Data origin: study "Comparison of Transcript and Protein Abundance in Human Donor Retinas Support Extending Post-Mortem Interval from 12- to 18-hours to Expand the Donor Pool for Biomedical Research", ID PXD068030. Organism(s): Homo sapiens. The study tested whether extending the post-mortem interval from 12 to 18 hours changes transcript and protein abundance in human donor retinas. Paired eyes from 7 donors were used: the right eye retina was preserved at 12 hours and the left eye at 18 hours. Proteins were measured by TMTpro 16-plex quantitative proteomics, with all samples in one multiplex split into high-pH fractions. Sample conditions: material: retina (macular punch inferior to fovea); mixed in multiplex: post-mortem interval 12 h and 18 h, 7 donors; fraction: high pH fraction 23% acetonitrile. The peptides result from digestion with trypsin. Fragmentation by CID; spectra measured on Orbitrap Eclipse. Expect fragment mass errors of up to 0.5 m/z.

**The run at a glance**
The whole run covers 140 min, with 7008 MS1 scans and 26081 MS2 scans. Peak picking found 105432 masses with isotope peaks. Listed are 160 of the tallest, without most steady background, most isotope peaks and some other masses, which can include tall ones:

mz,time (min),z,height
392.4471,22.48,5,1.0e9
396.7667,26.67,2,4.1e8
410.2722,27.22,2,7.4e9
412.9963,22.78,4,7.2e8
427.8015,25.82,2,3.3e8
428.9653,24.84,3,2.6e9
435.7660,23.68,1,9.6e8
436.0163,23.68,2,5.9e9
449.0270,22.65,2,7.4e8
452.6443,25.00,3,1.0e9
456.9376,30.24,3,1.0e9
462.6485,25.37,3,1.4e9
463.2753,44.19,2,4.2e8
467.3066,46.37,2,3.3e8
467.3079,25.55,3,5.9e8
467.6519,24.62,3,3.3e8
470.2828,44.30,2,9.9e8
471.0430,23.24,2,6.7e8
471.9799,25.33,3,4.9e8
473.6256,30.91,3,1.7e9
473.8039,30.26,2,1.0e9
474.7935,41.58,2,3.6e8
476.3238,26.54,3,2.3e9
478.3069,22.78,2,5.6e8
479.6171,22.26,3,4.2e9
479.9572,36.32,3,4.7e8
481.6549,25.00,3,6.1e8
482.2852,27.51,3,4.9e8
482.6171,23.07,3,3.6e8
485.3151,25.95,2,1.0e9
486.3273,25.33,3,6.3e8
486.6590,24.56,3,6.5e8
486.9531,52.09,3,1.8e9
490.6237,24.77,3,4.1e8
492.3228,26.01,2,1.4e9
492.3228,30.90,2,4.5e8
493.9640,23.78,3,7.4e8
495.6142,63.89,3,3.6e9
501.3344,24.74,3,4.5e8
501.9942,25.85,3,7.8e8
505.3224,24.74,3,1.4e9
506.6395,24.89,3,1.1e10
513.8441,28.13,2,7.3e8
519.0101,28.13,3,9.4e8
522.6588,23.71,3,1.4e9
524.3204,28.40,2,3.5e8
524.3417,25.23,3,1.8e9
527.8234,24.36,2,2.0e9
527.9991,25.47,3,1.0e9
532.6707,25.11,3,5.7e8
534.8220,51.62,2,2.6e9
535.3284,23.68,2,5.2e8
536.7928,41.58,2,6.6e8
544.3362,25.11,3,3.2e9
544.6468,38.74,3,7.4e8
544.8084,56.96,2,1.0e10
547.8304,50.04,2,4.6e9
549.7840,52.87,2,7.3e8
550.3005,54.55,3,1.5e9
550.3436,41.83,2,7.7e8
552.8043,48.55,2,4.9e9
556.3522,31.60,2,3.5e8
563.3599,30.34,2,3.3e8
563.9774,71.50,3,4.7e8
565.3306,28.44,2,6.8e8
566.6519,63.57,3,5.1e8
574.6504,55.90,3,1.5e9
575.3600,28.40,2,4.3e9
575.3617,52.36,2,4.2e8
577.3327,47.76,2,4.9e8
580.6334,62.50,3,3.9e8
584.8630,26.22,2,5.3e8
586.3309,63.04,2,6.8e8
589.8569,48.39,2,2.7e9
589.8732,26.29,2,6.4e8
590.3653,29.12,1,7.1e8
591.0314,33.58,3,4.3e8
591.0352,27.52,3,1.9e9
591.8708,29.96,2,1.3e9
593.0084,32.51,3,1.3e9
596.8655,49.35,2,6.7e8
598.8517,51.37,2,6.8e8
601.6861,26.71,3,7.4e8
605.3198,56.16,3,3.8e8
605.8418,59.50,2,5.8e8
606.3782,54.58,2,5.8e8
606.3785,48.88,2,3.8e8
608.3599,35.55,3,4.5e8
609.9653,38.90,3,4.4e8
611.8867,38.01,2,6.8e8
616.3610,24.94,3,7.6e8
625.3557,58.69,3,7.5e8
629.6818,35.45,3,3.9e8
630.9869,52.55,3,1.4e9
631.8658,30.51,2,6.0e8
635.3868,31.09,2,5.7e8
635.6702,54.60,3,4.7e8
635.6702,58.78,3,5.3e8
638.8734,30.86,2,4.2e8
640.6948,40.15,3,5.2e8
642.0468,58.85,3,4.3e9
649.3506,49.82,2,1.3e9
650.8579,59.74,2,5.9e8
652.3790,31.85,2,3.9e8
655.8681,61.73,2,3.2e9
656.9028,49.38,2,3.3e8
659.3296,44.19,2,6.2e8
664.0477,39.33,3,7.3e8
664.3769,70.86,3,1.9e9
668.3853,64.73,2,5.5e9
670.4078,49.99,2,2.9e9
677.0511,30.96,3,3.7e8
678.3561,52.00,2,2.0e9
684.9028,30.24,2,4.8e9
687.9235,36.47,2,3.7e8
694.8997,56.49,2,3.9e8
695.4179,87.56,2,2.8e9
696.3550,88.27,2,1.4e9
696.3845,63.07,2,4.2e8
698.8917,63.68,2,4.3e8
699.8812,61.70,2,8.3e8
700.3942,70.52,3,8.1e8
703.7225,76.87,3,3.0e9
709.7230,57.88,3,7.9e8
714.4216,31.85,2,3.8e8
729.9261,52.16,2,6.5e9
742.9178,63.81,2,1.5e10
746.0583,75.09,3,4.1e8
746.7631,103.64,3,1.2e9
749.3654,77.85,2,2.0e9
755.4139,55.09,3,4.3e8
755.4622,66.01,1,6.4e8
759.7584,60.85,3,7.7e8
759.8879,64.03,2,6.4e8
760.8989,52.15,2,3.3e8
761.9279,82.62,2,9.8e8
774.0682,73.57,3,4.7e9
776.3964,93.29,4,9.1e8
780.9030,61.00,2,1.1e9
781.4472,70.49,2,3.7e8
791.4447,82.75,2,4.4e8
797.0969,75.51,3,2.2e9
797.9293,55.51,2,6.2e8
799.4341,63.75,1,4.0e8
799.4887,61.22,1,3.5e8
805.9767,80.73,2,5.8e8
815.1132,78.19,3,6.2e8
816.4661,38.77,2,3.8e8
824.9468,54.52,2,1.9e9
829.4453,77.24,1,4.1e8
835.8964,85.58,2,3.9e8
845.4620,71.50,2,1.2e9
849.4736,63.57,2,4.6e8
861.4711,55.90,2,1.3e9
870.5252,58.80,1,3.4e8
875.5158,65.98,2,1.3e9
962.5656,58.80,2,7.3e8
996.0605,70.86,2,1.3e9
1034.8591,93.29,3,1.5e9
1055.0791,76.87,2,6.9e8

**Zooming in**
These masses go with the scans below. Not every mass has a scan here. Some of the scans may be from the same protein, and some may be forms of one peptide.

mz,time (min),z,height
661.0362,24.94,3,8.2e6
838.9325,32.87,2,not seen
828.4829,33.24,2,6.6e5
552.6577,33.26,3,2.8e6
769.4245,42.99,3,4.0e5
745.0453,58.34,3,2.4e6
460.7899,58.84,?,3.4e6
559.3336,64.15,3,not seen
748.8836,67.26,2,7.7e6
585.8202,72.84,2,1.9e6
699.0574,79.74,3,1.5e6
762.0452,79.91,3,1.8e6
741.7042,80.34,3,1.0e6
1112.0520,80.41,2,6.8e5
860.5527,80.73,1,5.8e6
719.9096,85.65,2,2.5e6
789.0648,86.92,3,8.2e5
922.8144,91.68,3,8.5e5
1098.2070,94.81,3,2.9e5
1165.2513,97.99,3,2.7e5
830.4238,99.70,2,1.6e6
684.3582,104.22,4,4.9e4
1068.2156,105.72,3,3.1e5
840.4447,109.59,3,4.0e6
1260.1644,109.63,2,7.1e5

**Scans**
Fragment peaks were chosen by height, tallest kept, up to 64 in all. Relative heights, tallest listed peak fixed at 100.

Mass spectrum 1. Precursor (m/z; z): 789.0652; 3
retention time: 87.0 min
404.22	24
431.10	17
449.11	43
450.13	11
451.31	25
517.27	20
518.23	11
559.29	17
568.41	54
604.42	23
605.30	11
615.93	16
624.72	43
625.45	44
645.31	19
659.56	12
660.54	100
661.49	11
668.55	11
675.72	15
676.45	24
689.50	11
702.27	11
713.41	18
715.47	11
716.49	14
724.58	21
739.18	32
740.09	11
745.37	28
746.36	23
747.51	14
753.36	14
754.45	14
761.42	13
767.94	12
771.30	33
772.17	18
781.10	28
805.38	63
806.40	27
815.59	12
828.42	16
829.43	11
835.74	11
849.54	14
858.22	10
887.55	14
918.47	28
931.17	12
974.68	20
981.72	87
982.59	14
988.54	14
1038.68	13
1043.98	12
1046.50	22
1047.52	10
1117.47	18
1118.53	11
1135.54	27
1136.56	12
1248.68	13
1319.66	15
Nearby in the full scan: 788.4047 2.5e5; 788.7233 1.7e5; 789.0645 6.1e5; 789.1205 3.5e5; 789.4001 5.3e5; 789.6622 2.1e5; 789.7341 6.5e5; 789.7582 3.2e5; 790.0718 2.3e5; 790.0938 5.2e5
Identified fragments:
404.22 → y3
517.27 → y4
645.31 → y5
805.38 → y6
918.47 → y7
1046.50 → y8
559.29 → y9^2
689.50 → y11^2
604.42 → b3
988.54 → b7
1135.54 → b8
568.41 → b8^2
1248.68 → b9
624.72 → b9^2
1319.66 → b10
660.54 → b10^2
724.58 → b11^2
781.10 → b12^2
981.72 → b15^2
1038.68 → b16^2
715.47 → b11-H2O^2
615.93 → y10^2 or b9-H2O^2
1117.47 → y9 or b8-H2O
605.30 → b3+i
806.40 → y6+i
1047.52 → y8+i
1136.56 → b8+i
Candidate peptides:
#1 [+304.2071]-EIGPN[+0.9840]DGFLAQLC[+57.0215]QLNDR, probability 75%
#2 other, probability 25%

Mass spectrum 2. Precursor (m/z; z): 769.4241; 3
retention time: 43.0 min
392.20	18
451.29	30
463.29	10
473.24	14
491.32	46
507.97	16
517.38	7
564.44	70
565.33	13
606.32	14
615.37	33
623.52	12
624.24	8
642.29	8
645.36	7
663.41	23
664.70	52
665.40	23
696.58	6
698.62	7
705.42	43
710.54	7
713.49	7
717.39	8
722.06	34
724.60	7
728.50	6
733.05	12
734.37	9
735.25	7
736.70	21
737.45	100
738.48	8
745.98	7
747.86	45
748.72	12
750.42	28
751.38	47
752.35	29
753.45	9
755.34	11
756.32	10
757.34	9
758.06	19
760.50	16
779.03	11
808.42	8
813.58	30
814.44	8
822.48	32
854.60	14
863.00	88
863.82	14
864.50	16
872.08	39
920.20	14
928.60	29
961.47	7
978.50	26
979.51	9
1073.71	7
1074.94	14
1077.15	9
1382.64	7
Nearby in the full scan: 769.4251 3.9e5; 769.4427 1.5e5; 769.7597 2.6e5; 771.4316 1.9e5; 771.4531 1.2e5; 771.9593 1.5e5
Identified fragments:
451.29 → y1
564.44 → y2
663.41 → y3
750.42 → y4
864.50 → y5
978.50 → y6
392.20 → b1
642.29 → b3
507.97 → b6^2
615.37 → b8^2
664.70 → b9^2
722.06 → b10^2
779.03 → b11^2
822.48 → b12^2
872.08 → b13^2
928.60 → b14^2
645.36 → y3-H2O
961.47 → y6-NH3
624.24 → b3-H2O
606.32 → b8-H2O^2
813.58 → b12-H2O^2
863.00 → b13-H2O^2
565.33 → y2+i
979.51 → y6+i
Candidate peptides:
#1 [+304.2071]-SIHEQDTNVNNSVLK[+304.2071], probability 99%

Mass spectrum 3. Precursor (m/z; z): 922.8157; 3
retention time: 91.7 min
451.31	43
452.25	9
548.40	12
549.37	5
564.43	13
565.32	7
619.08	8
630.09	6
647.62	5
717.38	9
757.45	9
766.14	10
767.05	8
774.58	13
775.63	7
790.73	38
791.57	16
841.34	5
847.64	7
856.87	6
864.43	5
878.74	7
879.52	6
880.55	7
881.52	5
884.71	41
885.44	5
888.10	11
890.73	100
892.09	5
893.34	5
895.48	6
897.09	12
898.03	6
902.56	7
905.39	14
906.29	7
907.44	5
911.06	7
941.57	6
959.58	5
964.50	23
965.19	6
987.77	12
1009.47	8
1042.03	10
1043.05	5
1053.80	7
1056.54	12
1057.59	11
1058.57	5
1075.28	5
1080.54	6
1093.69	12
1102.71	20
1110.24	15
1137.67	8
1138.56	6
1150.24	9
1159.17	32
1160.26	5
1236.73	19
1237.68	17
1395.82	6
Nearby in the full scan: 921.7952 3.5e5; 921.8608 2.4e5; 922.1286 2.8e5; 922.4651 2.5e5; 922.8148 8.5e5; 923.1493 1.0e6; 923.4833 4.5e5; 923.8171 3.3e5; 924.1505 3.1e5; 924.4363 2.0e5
Identified fragments:
451.31 → y1
564.43 → y2
774.58 → y4
941.57 → y5
1056.54 → y6
766.14 → y11^2
717.38 → b4
880.55 → b5
1009.47 → b6
1137.67 → b7
1236.73 → b8
619.08 → b8^2
647.62 → b9^2
790.73 → b12^2
452.25 → y1+i
775.63 → y4+i
1138.56 → b7+i
1237.68 → b8+i
Candidate peptides:
#1 [+304.2071]-AIDIYEQVGTNAMDS[+79.9663]PLLK[+304.2071], probability 98%

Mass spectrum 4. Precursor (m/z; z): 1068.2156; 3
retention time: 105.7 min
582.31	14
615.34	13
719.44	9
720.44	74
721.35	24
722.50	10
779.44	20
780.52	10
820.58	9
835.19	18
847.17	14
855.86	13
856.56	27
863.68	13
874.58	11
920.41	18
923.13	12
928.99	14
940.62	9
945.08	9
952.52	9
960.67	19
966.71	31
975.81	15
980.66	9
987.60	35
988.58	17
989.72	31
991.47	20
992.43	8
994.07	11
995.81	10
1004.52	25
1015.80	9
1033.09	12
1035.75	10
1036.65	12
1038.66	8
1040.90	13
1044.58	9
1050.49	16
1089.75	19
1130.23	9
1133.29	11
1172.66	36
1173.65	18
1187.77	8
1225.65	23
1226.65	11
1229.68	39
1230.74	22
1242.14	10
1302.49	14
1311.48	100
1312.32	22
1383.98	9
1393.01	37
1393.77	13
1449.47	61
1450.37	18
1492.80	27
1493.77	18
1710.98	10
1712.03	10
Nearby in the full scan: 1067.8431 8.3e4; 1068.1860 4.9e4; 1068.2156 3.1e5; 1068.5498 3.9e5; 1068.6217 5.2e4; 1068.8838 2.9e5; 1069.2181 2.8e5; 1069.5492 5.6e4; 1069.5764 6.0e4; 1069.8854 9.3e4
Identified fragments:
582.31 → y5
1225.65 → y11
1492.80 → y14
720.44 → b5
874.58 → b7
987.60 → b8
1044.58 → b9
1172.66 → b10
1229.68 → b11
820.58 → b15^2
1710.98 → b16
989.72 → b19^2
1133.29 → b22^2
1311.48 → b25^2
1393.01 → b26^2
1449.47 → b27^2
847.17 → b16-H2O^2
980.66 → b19-H2O^2
721.35 → b5+i
988.58 → b8+i
1173.65 → b10+i
1226.65 → y11+i
1230.74 → b11+i
1493.77 → y14+i
1712.03 → b16+i
Candidate peptides:
#1 [+304.2071]-LGGGMPGLGQGPPTDAPAVDTAEQVYISSL, probability 90%

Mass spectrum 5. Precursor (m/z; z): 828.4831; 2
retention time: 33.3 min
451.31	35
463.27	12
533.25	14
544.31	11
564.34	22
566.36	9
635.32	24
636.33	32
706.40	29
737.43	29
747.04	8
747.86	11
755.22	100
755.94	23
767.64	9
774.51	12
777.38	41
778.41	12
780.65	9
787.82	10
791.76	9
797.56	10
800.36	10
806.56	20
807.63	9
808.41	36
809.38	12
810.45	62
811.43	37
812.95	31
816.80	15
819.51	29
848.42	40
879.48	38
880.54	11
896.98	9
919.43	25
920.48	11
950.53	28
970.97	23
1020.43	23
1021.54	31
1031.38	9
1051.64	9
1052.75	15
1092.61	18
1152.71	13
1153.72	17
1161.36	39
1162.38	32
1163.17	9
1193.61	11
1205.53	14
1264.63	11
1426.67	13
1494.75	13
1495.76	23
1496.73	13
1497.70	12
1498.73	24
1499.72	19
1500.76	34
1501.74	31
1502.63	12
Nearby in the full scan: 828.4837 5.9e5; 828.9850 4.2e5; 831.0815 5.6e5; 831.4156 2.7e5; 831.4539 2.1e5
Identified fragments:
451.31 → y1
636.33 → y3
737.43 → y4
808.41 → y5
879.48 → y6
950.53 → y7
1021.54 → y8
1092.61 → y9
1193.61 → y10
1264.63 → y11
463.27 → b2
564.34 → b3
635.32 → b4
706.40 → b5
777.38 → b6
848.42 → b7
919.43 → b8
1020.43 → b9
1205.53 → b11
819.51 → parent-H2O^2
778.41 → b6+i
809.38 → y5+i
880.54 → y6+i
920.48 → b8+i
Candidate peptides:
#1 [+304.2071]-SATAAAAATGQK[+304.2071], probability 99%

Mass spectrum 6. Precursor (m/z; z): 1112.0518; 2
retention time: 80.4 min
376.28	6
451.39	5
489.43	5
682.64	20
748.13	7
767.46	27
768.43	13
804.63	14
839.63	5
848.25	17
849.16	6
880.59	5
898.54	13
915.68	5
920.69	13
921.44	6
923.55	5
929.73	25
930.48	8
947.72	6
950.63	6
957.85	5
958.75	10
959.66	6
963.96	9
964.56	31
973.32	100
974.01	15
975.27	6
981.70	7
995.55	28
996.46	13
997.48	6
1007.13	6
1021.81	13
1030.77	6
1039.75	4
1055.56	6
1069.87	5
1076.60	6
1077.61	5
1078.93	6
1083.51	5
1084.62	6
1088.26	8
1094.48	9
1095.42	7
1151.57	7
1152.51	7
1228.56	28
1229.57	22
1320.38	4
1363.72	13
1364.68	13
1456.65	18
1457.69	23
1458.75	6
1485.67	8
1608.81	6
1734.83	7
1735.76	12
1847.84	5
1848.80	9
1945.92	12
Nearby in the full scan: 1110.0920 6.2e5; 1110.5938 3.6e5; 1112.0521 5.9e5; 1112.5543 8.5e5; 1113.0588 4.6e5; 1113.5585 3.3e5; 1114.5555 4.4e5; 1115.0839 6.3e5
Identified fragments:
975.27 → y8
1228.56 → y10
1456.65 → y12
1734.83 → y14
1847.84 → y15
376.28 → b1
489.43 → b2
767.46 → b4
880.59 → b5
995.55 → b6
1151.57 → b7
1363.72 → b9
682.64 → b9^2
804.63 → b11^2
848.25 → b12^2
929.73 → b13^2
973.32 → b14^2
1021.81 → b15^2
963.96 → b14-H2O^2
768.43 → b4+i
996.46 → b6+i
1229.57 → y10+i
1364.68 → b9+i
Candidate peptides:
#1 [+304.2071]-AIYDIDRPDMISYSPY, probability 99%

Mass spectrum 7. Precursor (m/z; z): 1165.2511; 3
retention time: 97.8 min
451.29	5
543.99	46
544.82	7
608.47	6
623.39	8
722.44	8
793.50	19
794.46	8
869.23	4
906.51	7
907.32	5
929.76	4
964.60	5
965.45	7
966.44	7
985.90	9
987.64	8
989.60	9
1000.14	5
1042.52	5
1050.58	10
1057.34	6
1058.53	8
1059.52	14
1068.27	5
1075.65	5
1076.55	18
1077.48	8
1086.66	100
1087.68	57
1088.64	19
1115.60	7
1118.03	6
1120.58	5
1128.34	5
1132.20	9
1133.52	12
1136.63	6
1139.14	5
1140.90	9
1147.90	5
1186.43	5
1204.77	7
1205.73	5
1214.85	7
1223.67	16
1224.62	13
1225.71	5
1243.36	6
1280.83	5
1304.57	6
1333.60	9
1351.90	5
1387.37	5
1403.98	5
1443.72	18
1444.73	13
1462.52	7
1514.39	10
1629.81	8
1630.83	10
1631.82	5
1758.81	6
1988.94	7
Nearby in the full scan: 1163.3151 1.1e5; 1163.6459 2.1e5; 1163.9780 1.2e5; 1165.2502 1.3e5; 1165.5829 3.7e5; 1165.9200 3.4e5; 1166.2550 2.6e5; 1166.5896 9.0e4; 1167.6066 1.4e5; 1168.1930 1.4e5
Identified fragments:
451.29 → y1
623.39 → y3
722.44 → y4
793.50 → y5
989.60 → y7
1086.66 → y8
543.99 → y8^2
1214.85 → y9
869.23 → y13^2
906.51 → b5
1076.55 → b7
1223.67 → b8
1443.72 → b10
1629.81 → b11
1140.90 → b16^2
1204.77 → b17^2
1058.53 → b7-H2O
985.90 → b14-H2O^2 or b14-NH3^2
794.46 → y5+i
907.32 → b5+i
1077.48 → b7+i
1087.68 → y8+i
1224.62 → b8+i
1444.73 → b10+i
Candidate peptides:
#1 [+304.2071]-EEN[+0.9840]DLGLFGYWQTEEYQPPVAVDGK[+304.2071], probability 90%

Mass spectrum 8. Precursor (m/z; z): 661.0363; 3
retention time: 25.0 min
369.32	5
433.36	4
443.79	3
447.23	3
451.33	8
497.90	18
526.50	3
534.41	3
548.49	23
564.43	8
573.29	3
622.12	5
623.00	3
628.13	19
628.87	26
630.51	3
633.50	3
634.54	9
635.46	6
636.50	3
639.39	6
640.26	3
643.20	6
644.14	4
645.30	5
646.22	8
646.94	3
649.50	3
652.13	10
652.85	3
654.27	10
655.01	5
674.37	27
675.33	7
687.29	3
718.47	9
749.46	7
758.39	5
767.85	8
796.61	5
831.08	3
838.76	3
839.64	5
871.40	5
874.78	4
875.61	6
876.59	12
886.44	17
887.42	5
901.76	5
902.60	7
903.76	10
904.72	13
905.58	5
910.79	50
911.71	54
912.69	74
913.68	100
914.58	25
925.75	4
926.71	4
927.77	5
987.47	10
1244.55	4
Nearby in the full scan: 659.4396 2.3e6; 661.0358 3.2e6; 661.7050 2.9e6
Identified fragments:
447.23 → y4
674.37 → y6
886.44 → y8
443.79 → y8^2
987.47 → y9
1244.55 → y11
497.90 → b3^2
548.49 → b4^2
654.27 → b6^2
718.47 → b7^2
767.85 → b8^2
796.61 → b9^2
903.76 → b11^2
675.33 → y6+i
887.42 → y8+i
Candidate peptides:
#1 [+304.2071]-K[+304.2071]QETPDQVGSQR, probability 99%

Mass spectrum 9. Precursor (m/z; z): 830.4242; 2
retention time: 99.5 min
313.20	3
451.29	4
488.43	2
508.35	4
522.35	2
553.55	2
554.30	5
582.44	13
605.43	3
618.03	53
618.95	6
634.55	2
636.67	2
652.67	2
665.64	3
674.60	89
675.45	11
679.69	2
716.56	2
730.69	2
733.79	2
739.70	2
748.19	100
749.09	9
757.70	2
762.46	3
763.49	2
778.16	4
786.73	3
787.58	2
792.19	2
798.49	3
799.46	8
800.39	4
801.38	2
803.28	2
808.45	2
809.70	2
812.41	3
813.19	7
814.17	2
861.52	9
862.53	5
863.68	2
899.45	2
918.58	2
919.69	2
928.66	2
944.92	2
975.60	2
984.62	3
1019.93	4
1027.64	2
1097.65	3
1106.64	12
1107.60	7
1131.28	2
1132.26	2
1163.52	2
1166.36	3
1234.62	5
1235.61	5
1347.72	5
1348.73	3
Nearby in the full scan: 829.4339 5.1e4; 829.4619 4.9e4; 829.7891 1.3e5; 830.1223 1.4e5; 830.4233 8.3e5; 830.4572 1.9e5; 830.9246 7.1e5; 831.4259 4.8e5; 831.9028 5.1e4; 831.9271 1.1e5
Identified fragments:
313.20 → y2
554.30 → y5
799.46 → y8
1027.64 → y10
762.46 → b4
861.52 → b5
1106.64 → b8
1234.62 → b10
1347.72 → b11
605.43 → a3
763.49 → b4+i
800.39 → y8+i
862.53 → b5+i
1107.60 → b8+i
1348.73 → b11+i
Candidate peptides:
#1 [+304.2071]-EQAEVGGMGALFF, probability 90%

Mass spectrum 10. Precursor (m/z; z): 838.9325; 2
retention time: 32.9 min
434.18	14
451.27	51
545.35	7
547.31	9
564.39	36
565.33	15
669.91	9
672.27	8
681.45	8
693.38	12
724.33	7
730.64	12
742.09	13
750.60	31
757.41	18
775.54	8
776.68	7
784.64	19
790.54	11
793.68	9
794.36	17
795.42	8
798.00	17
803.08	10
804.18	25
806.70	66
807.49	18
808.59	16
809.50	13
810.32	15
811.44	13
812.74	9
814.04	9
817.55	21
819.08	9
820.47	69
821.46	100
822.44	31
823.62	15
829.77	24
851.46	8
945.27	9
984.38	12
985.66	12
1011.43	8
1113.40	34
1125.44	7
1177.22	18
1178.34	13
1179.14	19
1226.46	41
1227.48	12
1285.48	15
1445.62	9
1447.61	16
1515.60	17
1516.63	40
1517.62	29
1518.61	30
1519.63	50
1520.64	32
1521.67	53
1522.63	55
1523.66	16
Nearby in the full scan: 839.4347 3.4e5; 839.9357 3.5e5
Identified fragments:
451.27 → y1
564.39 → y2
693.38 → y3
794.36 → y4
851.46 → y5
1011.43 → y6
1125.44 → y8
1285.48 → y9
984.38 → b7
1113.40 → b8
1226.46 → b9
434.18 → y1-NH3
547.31 → y2-NH3
829.77 → parent-H2O^2
565.33 → y2+i
795.42 → y4+i
1227.48 → b9+i
Candidate peptides:
#1 [+304.2071]-SC[+57.0215]GGC[+57.0215]GTEIK[+304.2071], probability 99%

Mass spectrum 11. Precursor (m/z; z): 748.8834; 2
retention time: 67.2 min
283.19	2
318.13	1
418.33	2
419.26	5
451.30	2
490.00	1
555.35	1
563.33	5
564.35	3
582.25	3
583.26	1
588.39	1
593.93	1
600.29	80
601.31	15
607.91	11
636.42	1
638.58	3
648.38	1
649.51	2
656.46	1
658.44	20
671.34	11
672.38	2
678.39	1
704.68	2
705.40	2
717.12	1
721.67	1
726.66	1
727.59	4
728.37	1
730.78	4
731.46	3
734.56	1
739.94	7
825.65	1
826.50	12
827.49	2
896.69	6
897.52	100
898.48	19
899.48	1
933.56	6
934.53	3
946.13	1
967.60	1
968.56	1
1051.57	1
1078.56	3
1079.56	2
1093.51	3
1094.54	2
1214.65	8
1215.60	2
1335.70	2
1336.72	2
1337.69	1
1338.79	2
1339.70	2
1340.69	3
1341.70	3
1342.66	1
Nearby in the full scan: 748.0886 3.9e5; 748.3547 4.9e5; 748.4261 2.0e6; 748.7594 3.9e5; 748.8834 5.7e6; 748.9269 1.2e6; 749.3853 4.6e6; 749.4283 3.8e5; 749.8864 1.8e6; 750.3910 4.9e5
Identified fragments:
283.19 → y2
600.29 → y5
671.34 → y6
826.50 → b5
897.52 → b6
1214.65 → b9
582.25 → y5-H2O
739.94 → parent-H2O^2
583.26 → y5-H2O+i
601.31 → y5+i
672.38 → y6+i
827.49 → b5+i
898.48 → b6+i
1215.60 → b9+i
Candidate peptides:
#1 [+304.2071]-SYTGLAPGYTY, probability 99%

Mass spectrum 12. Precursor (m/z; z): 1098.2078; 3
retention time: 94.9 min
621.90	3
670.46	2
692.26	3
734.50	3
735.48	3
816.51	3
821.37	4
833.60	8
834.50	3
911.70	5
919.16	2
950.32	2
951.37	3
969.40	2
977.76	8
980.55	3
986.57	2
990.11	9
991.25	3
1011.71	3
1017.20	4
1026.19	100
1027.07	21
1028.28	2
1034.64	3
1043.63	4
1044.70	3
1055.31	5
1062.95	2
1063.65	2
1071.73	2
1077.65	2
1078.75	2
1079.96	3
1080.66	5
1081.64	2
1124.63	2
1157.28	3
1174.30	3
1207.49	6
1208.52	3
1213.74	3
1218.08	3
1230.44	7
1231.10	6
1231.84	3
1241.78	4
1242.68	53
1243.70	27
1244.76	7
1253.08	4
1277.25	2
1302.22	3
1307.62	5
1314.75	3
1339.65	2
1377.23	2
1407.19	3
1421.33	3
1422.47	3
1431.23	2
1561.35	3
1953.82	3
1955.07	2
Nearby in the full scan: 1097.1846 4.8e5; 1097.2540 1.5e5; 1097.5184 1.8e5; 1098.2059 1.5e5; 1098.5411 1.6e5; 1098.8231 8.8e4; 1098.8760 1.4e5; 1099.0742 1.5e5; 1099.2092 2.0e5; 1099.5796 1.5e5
Identified fragments:
692.26 → y5
821.37 → y6
950.32 → y7
1207.49 → y9
1953.82 → y16
977.76 → y16^2
1026.19 → y17^2
1157.28 → y19^2
734.50 → b4
833.60 → b5
980.55 → b6
1242.68 → b8
1339.65 → b9
1043.63 → b16^2
1077.65 → b7-H2O
834.50 → b5+i
1208.52 → y9+i
1243.70 → b8+i
Candidate peptides:
#1 [+304.2071]-TLNTVFDFPPPPLDQVQEEEC[+57.0215]EVER, probability 90%

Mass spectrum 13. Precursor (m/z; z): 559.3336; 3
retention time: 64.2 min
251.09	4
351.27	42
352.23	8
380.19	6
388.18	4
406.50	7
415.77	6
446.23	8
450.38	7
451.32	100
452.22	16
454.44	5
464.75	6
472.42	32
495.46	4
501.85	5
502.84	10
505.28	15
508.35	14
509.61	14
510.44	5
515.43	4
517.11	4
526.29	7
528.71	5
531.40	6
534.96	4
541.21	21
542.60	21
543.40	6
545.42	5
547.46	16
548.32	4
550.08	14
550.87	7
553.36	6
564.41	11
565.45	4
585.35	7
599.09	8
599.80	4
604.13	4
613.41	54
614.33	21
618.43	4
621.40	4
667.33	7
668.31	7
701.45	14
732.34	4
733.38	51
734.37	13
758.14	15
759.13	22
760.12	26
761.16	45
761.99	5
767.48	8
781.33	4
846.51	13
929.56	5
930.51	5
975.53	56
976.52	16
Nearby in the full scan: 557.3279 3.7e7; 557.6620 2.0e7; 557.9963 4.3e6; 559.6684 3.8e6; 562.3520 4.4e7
Identified fragments:
451.32 → y1
564.41 → y2
701.45 → y3
351.27 → y3^2
415.77 → y4^2
472.42 → y5^2
618.43 → b3
733.38 → b4
846.51 → b5
975.53 → b6
613.41 → b8^2
547.46 → b2 or y2-NH3
452.22 → y1+i
734.37 → b4+i
976.52 → b6+i
Candidate peptides:
#1 [+304.2071]-IEADLEHLK[+304.2071], probability 99%

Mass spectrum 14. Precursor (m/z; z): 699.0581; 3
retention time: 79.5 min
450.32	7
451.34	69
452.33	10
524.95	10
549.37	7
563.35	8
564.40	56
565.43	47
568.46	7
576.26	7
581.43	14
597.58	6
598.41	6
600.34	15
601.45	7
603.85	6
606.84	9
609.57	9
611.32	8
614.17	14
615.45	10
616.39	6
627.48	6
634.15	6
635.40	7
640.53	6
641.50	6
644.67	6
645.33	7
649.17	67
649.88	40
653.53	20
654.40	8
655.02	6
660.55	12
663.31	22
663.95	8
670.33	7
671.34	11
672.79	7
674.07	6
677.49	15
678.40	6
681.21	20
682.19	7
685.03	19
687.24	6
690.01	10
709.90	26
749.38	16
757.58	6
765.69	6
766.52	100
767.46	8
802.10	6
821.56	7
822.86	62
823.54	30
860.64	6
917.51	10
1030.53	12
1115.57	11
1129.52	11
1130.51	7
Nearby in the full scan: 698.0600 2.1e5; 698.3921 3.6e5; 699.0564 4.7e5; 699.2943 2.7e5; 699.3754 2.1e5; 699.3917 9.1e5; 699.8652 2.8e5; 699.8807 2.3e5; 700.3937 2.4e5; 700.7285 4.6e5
Identified fragments:
451.34 → y1
564.40 → y2
677.49 → y3
674.07 → y10^2
563.35 → b2
749.38 → b3
917.51 → b5
1030.53 → b6
645.33 → b9^2
709.90 → b10^2
766.52 → b11^2
822.86 → b12^2
660.55 → y3-NH3
452.33 → y1+i
678.40 → y3+i
Candidate peptides:
#1 [+304.2071]-EEWPALGDSEILK[+304.2071], probability 99%

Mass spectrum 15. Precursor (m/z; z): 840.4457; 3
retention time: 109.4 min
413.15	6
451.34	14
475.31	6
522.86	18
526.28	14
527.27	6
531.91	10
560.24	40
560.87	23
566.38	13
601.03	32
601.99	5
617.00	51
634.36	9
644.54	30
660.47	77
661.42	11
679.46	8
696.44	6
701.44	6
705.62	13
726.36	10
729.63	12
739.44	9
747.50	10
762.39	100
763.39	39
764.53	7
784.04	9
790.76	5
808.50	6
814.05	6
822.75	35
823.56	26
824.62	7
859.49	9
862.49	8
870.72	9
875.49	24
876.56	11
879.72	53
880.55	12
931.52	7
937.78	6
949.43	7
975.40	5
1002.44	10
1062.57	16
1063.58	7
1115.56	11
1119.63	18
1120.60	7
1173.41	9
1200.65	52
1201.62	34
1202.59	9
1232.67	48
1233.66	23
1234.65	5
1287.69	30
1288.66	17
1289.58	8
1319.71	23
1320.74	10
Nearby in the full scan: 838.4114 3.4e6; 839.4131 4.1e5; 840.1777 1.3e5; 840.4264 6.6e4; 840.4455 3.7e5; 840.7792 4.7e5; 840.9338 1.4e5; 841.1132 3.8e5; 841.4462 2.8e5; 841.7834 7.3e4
Identified fragments:
762.39 → y6
875.49 → y7
1200.65 → y10
601.03 → y10^2
1287.69 → y11
644.54 → y11^2
729.63 → y13^2
634.36 → b3
747.50 → b4
862.49 → b5
949.43 → b6
475.31 → b6^2
1062.57 → b7
531.91 → b7^2
1119.63 → b8
1232.67 → b9
617.00 → b9^2
1319.71 → b10
660.47 → b10^2
822.75 → b13^2
879.72 → b14^2
1173.41 → b19^2
931.52 → b6-H2O
814.05 → b13-H2O^2
870.72 → b14-H2O^2
763.39 → y6+i
876.56 → y7+i
1063.58 → b7+i
1120.60 → b8+i
1201.62 → y10+i
1233.66 → b9+i
1288.66 → y11+i
1320.74 → b10+i
Candidate peptides:
#1 [+304.2071]-N[+0.9840]DVLDSLGISPDLLPEDFVR, probability 95%

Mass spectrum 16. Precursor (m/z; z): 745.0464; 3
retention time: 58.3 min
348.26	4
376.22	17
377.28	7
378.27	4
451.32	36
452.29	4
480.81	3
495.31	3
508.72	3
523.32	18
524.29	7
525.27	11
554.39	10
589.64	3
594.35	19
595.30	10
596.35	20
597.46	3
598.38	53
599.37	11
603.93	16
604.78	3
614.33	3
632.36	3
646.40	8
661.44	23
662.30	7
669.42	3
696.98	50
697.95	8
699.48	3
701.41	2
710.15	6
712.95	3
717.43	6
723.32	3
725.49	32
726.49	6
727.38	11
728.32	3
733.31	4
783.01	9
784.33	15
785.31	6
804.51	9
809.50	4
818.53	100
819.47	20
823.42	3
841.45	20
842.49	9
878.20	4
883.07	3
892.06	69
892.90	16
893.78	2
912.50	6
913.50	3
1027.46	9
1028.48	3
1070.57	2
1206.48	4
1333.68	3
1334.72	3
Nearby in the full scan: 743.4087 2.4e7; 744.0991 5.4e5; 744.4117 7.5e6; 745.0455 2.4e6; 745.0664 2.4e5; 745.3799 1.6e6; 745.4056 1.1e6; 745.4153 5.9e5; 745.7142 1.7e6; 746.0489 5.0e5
Identified fragments:
451.32 → y1
598.38 → y2
669.42 → y3
784.33 → y4
841.45 → y5
912.50 → y6
1027.46 → y7
717.43 → y10^2
699.48 → b4
480.81 → b6^2
554.39 → b7^2
1206.48 → b8
603.93 → b8^2
661.44 → b9^2
696.98 → b10^2
725.49 → b11^2
783.01 → b12^2
818.53 → b13^2
892.06 → b14^2
823.42 → y5-H2O
452.29 → y1+i
599.37 → y2+i
785.31 → y4+i
842.49 → y5+i
913.50 → y6+i
1028.48 → y7+i
Candidate peptides:
#1 [+304.2071]-HDAATC[+57.0215]FVDAGN[+0.9840]AFK[+304.2071], probability 99%

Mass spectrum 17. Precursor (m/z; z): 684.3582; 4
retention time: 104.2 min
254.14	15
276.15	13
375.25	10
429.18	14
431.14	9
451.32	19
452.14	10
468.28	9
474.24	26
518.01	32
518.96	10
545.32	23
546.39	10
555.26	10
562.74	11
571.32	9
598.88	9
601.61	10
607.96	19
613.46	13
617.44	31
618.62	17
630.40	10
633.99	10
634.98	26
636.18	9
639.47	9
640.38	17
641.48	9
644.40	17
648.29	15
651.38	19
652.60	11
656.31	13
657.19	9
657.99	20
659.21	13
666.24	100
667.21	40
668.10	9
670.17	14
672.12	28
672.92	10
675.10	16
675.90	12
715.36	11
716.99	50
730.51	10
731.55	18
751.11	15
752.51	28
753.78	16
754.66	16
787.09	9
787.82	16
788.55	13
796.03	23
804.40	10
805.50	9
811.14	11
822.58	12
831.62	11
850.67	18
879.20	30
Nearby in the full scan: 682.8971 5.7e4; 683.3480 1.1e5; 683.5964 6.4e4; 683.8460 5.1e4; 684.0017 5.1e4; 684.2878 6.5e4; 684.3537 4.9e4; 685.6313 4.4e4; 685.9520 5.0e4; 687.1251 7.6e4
Identified fragments: none made
Candidate peptides: no confident match

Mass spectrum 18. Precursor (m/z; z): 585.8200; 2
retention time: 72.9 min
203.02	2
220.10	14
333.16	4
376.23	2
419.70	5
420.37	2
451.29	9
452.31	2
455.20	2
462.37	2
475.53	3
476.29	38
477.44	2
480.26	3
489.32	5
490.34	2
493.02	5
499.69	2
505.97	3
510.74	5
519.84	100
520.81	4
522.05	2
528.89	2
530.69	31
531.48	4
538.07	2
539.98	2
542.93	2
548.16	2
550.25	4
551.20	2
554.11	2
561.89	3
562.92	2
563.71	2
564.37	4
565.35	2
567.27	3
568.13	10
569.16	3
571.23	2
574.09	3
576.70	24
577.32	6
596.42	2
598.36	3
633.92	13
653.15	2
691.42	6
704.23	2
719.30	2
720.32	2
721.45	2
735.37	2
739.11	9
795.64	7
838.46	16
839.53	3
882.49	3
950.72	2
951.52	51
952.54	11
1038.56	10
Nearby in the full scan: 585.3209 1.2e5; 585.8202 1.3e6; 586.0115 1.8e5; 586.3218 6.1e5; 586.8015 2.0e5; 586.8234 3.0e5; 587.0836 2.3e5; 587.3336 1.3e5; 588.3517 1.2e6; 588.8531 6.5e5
Identified fragments:
220.10 → y2
333.16 → y3
480.26 → y4
376.23 → b1
691.42 → b4
838.46 → b5
951.52 → b6
1038.56 → b7
203.02 → y2-NH3
576.70 → parent-H2O^2
839.53 → b5+i
952.54 → b6+i
Candidate peptides:
#1 [+304.2071]-ASIDFLSN, probability 99%

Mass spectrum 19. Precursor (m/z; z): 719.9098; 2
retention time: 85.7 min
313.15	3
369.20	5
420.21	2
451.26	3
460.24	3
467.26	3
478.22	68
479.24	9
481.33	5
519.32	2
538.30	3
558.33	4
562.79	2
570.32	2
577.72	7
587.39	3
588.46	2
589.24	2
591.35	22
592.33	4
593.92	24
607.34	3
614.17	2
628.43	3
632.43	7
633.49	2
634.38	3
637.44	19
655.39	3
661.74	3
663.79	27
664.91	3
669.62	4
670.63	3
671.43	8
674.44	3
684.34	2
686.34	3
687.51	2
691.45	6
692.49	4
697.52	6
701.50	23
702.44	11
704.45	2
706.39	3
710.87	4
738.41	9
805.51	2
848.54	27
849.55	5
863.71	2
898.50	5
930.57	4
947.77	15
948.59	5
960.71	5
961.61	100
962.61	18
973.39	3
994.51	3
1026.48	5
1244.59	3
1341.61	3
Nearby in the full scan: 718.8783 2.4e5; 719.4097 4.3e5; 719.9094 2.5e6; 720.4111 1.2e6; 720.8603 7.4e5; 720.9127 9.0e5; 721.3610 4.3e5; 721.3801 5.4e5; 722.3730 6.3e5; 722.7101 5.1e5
Identified fragments:
478.22 → y5
591.35 → y6
704.45 → y7
805.51 → y8
634.38 → b3
848.54 → b5
961.61 → b6
460.24 → y5-H2O
686.34 → y7-H2O
479.24 → y5+i
592.33 → y6+i
849.55 → b5+i
962.61 → b6+i
Candidate peptides:
#1 [+304.2071]-ETVTILPGASF, probability 85%
#2 other, probability 15%

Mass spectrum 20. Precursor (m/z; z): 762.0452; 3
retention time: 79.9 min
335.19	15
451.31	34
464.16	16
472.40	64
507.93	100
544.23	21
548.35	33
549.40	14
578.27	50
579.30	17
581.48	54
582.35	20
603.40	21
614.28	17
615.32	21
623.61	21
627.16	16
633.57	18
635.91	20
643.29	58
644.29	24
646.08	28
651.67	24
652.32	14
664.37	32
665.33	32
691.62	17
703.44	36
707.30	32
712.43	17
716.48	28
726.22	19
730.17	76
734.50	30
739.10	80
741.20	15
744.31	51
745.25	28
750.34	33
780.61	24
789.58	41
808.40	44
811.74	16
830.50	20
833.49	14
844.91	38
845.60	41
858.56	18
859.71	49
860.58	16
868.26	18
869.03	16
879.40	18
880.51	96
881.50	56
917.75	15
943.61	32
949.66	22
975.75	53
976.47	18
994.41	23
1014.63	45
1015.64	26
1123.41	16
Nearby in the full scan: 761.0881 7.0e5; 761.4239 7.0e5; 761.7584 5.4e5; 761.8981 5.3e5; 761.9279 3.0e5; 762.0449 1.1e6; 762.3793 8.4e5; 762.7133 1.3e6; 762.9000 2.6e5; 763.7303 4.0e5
Identified fragments:
335.19 → y2
464.16 → y3
578.27 → y4
707.30 → y5
808.40 → y6
879.40 → y7
994.41 → y8
1123.41 → y9
635.91 → y10^2
603.40 → b3
716.48 → b4
830.50 → b5
943.61 → b6
1014.63 → b7
581.48 → b8^2
646.08 → b9^2
703.44 → b10^2
739.10 → b11^2
789.58 → b12^2
975.75 → b15^2
730.17 → b11-H2O^2
780.61 → b12-H2O^2
579.30 → y4+i
1015.64 → b7+i
Candidate peptides:
#1 [+304.2071]-QGIINLAFEDATENEC[+57.0215]R, probability 99%

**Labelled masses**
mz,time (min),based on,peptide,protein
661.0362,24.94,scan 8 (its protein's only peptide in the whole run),[+304.2071]-K[+304.2071]QETPDQVGSQR,PRKCE (rests on one peptide)
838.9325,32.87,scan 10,[+304.2071]-SC[+57.0215]GGC[+57.0215]GTEIK[+304.2071],ABLIM2
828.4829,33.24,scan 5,[+304.2071]-SATAAAAATGQK[+304.2071],BTBD8
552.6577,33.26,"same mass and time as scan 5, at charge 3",[+304.2071]-SATAAAAATGQK[+304.2071],BTBD8
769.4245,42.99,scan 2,[+304.2071]-SIHEQDTNVNNSVLK[+304.2071],BTBD8
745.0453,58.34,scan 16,[+304.2071]-HDAATC[+57.0215]FVDAGN[+0.9840]AFK[+304.2071],NAPA
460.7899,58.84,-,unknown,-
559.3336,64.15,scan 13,[+304.2071]-IEADLEHLK[+304.2071],ARHGEF12
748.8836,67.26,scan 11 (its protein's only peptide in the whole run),[+304.2071]-SYTGLAPGYTY,MSI1 (rests on one peptide)
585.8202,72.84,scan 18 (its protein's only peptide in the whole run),[+304.2071]-ASIDFLSN,HSPA12B (rests on one peptide)
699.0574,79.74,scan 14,[+304.2071]-EEWPALGDSEILK[+304.2071],DMD
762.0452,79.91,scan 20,[+304.2071]-QGIINLAFEDATENEC[+57.0215]R,BTBD8
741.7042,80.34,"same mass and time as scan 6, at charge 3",[+304.2071]-AIYDIDRPDMISYSPY,ABLIM2
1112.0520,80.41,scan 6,[+304.2071]-AIYDIDRPDMISYSPY,ABLIM2
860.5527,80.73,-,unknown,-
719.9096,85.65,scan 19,[+304.2071]-ETVTILPGASF,OXCT1
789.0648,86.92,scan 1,[+304.2071]-EIGPN[+0.9840]DGFLAQLC[+57.0215]QLNDR (uncertain),"DUSP3, if the peptide is right"
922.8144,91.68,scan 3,[+304.2071]-AIDIYEQVGTNAMDS[+79.9663]PLLK[+304.2071],NAPA
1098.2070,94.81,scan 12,[+304.2071]-TLNTVFDFPPPPLDQVQEEEC[+57.0215]EVER,ARHGEF12
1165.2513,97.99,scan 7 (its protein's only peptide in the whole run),[+304.2071]-EEN[+0.9840]DLGLFGYWQTEEYQPPVAVDGK[+304.2071],XPC (rests on one peptide)
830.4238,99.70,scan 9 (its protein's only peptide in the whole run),[+304.2071]-EQAEVGGMGALFF,SEC61A2 (rests on one peptide)
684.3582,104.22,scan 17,unknown,-
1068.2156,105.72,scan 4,[+304.2071]-LGGGMPGLGQGPPTDAPAVDTAEQVYISSL,PSMD14
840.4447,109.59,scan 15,[+304.2071]-N[+0.9840]DVLDSLGISPDLLPEDFVR,SAE1
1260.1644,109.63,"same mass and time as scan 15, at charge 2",[+304.2071]-N[+0.9840]DVLDSLGISPDLLPEDFVR,SAE1

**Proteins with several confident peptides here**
- Scans 2, 5 and 20: 3 peptides of BTB/POZ domain-containing protein 8 (BTBD8, Q5XKL5). These scans cover residues 662-673, 803-817 and 1410-1426 of its 1792 residues.
- Scans 3 and 16: 2 peptides of Alpha-soluble NSF attachment protein (NAPA, P54920). These scans cover residues 79-93 and 181-199 of its 295 residues.
- Scans 6 and 10: 2 peptides of Actin-binding LIM protein 2 (ABLIM2, Q6H8Q1). These scans cover residues 152-161 and 321-336 of its 611 residues.
- Scans 12 and 13: 2 peptides of Rho guanine nucleotide exchange factor 12 (ARHGEF12, Q9NZN5). These scans cover residues 706-730 and 1510-1518 of its 1544 residues.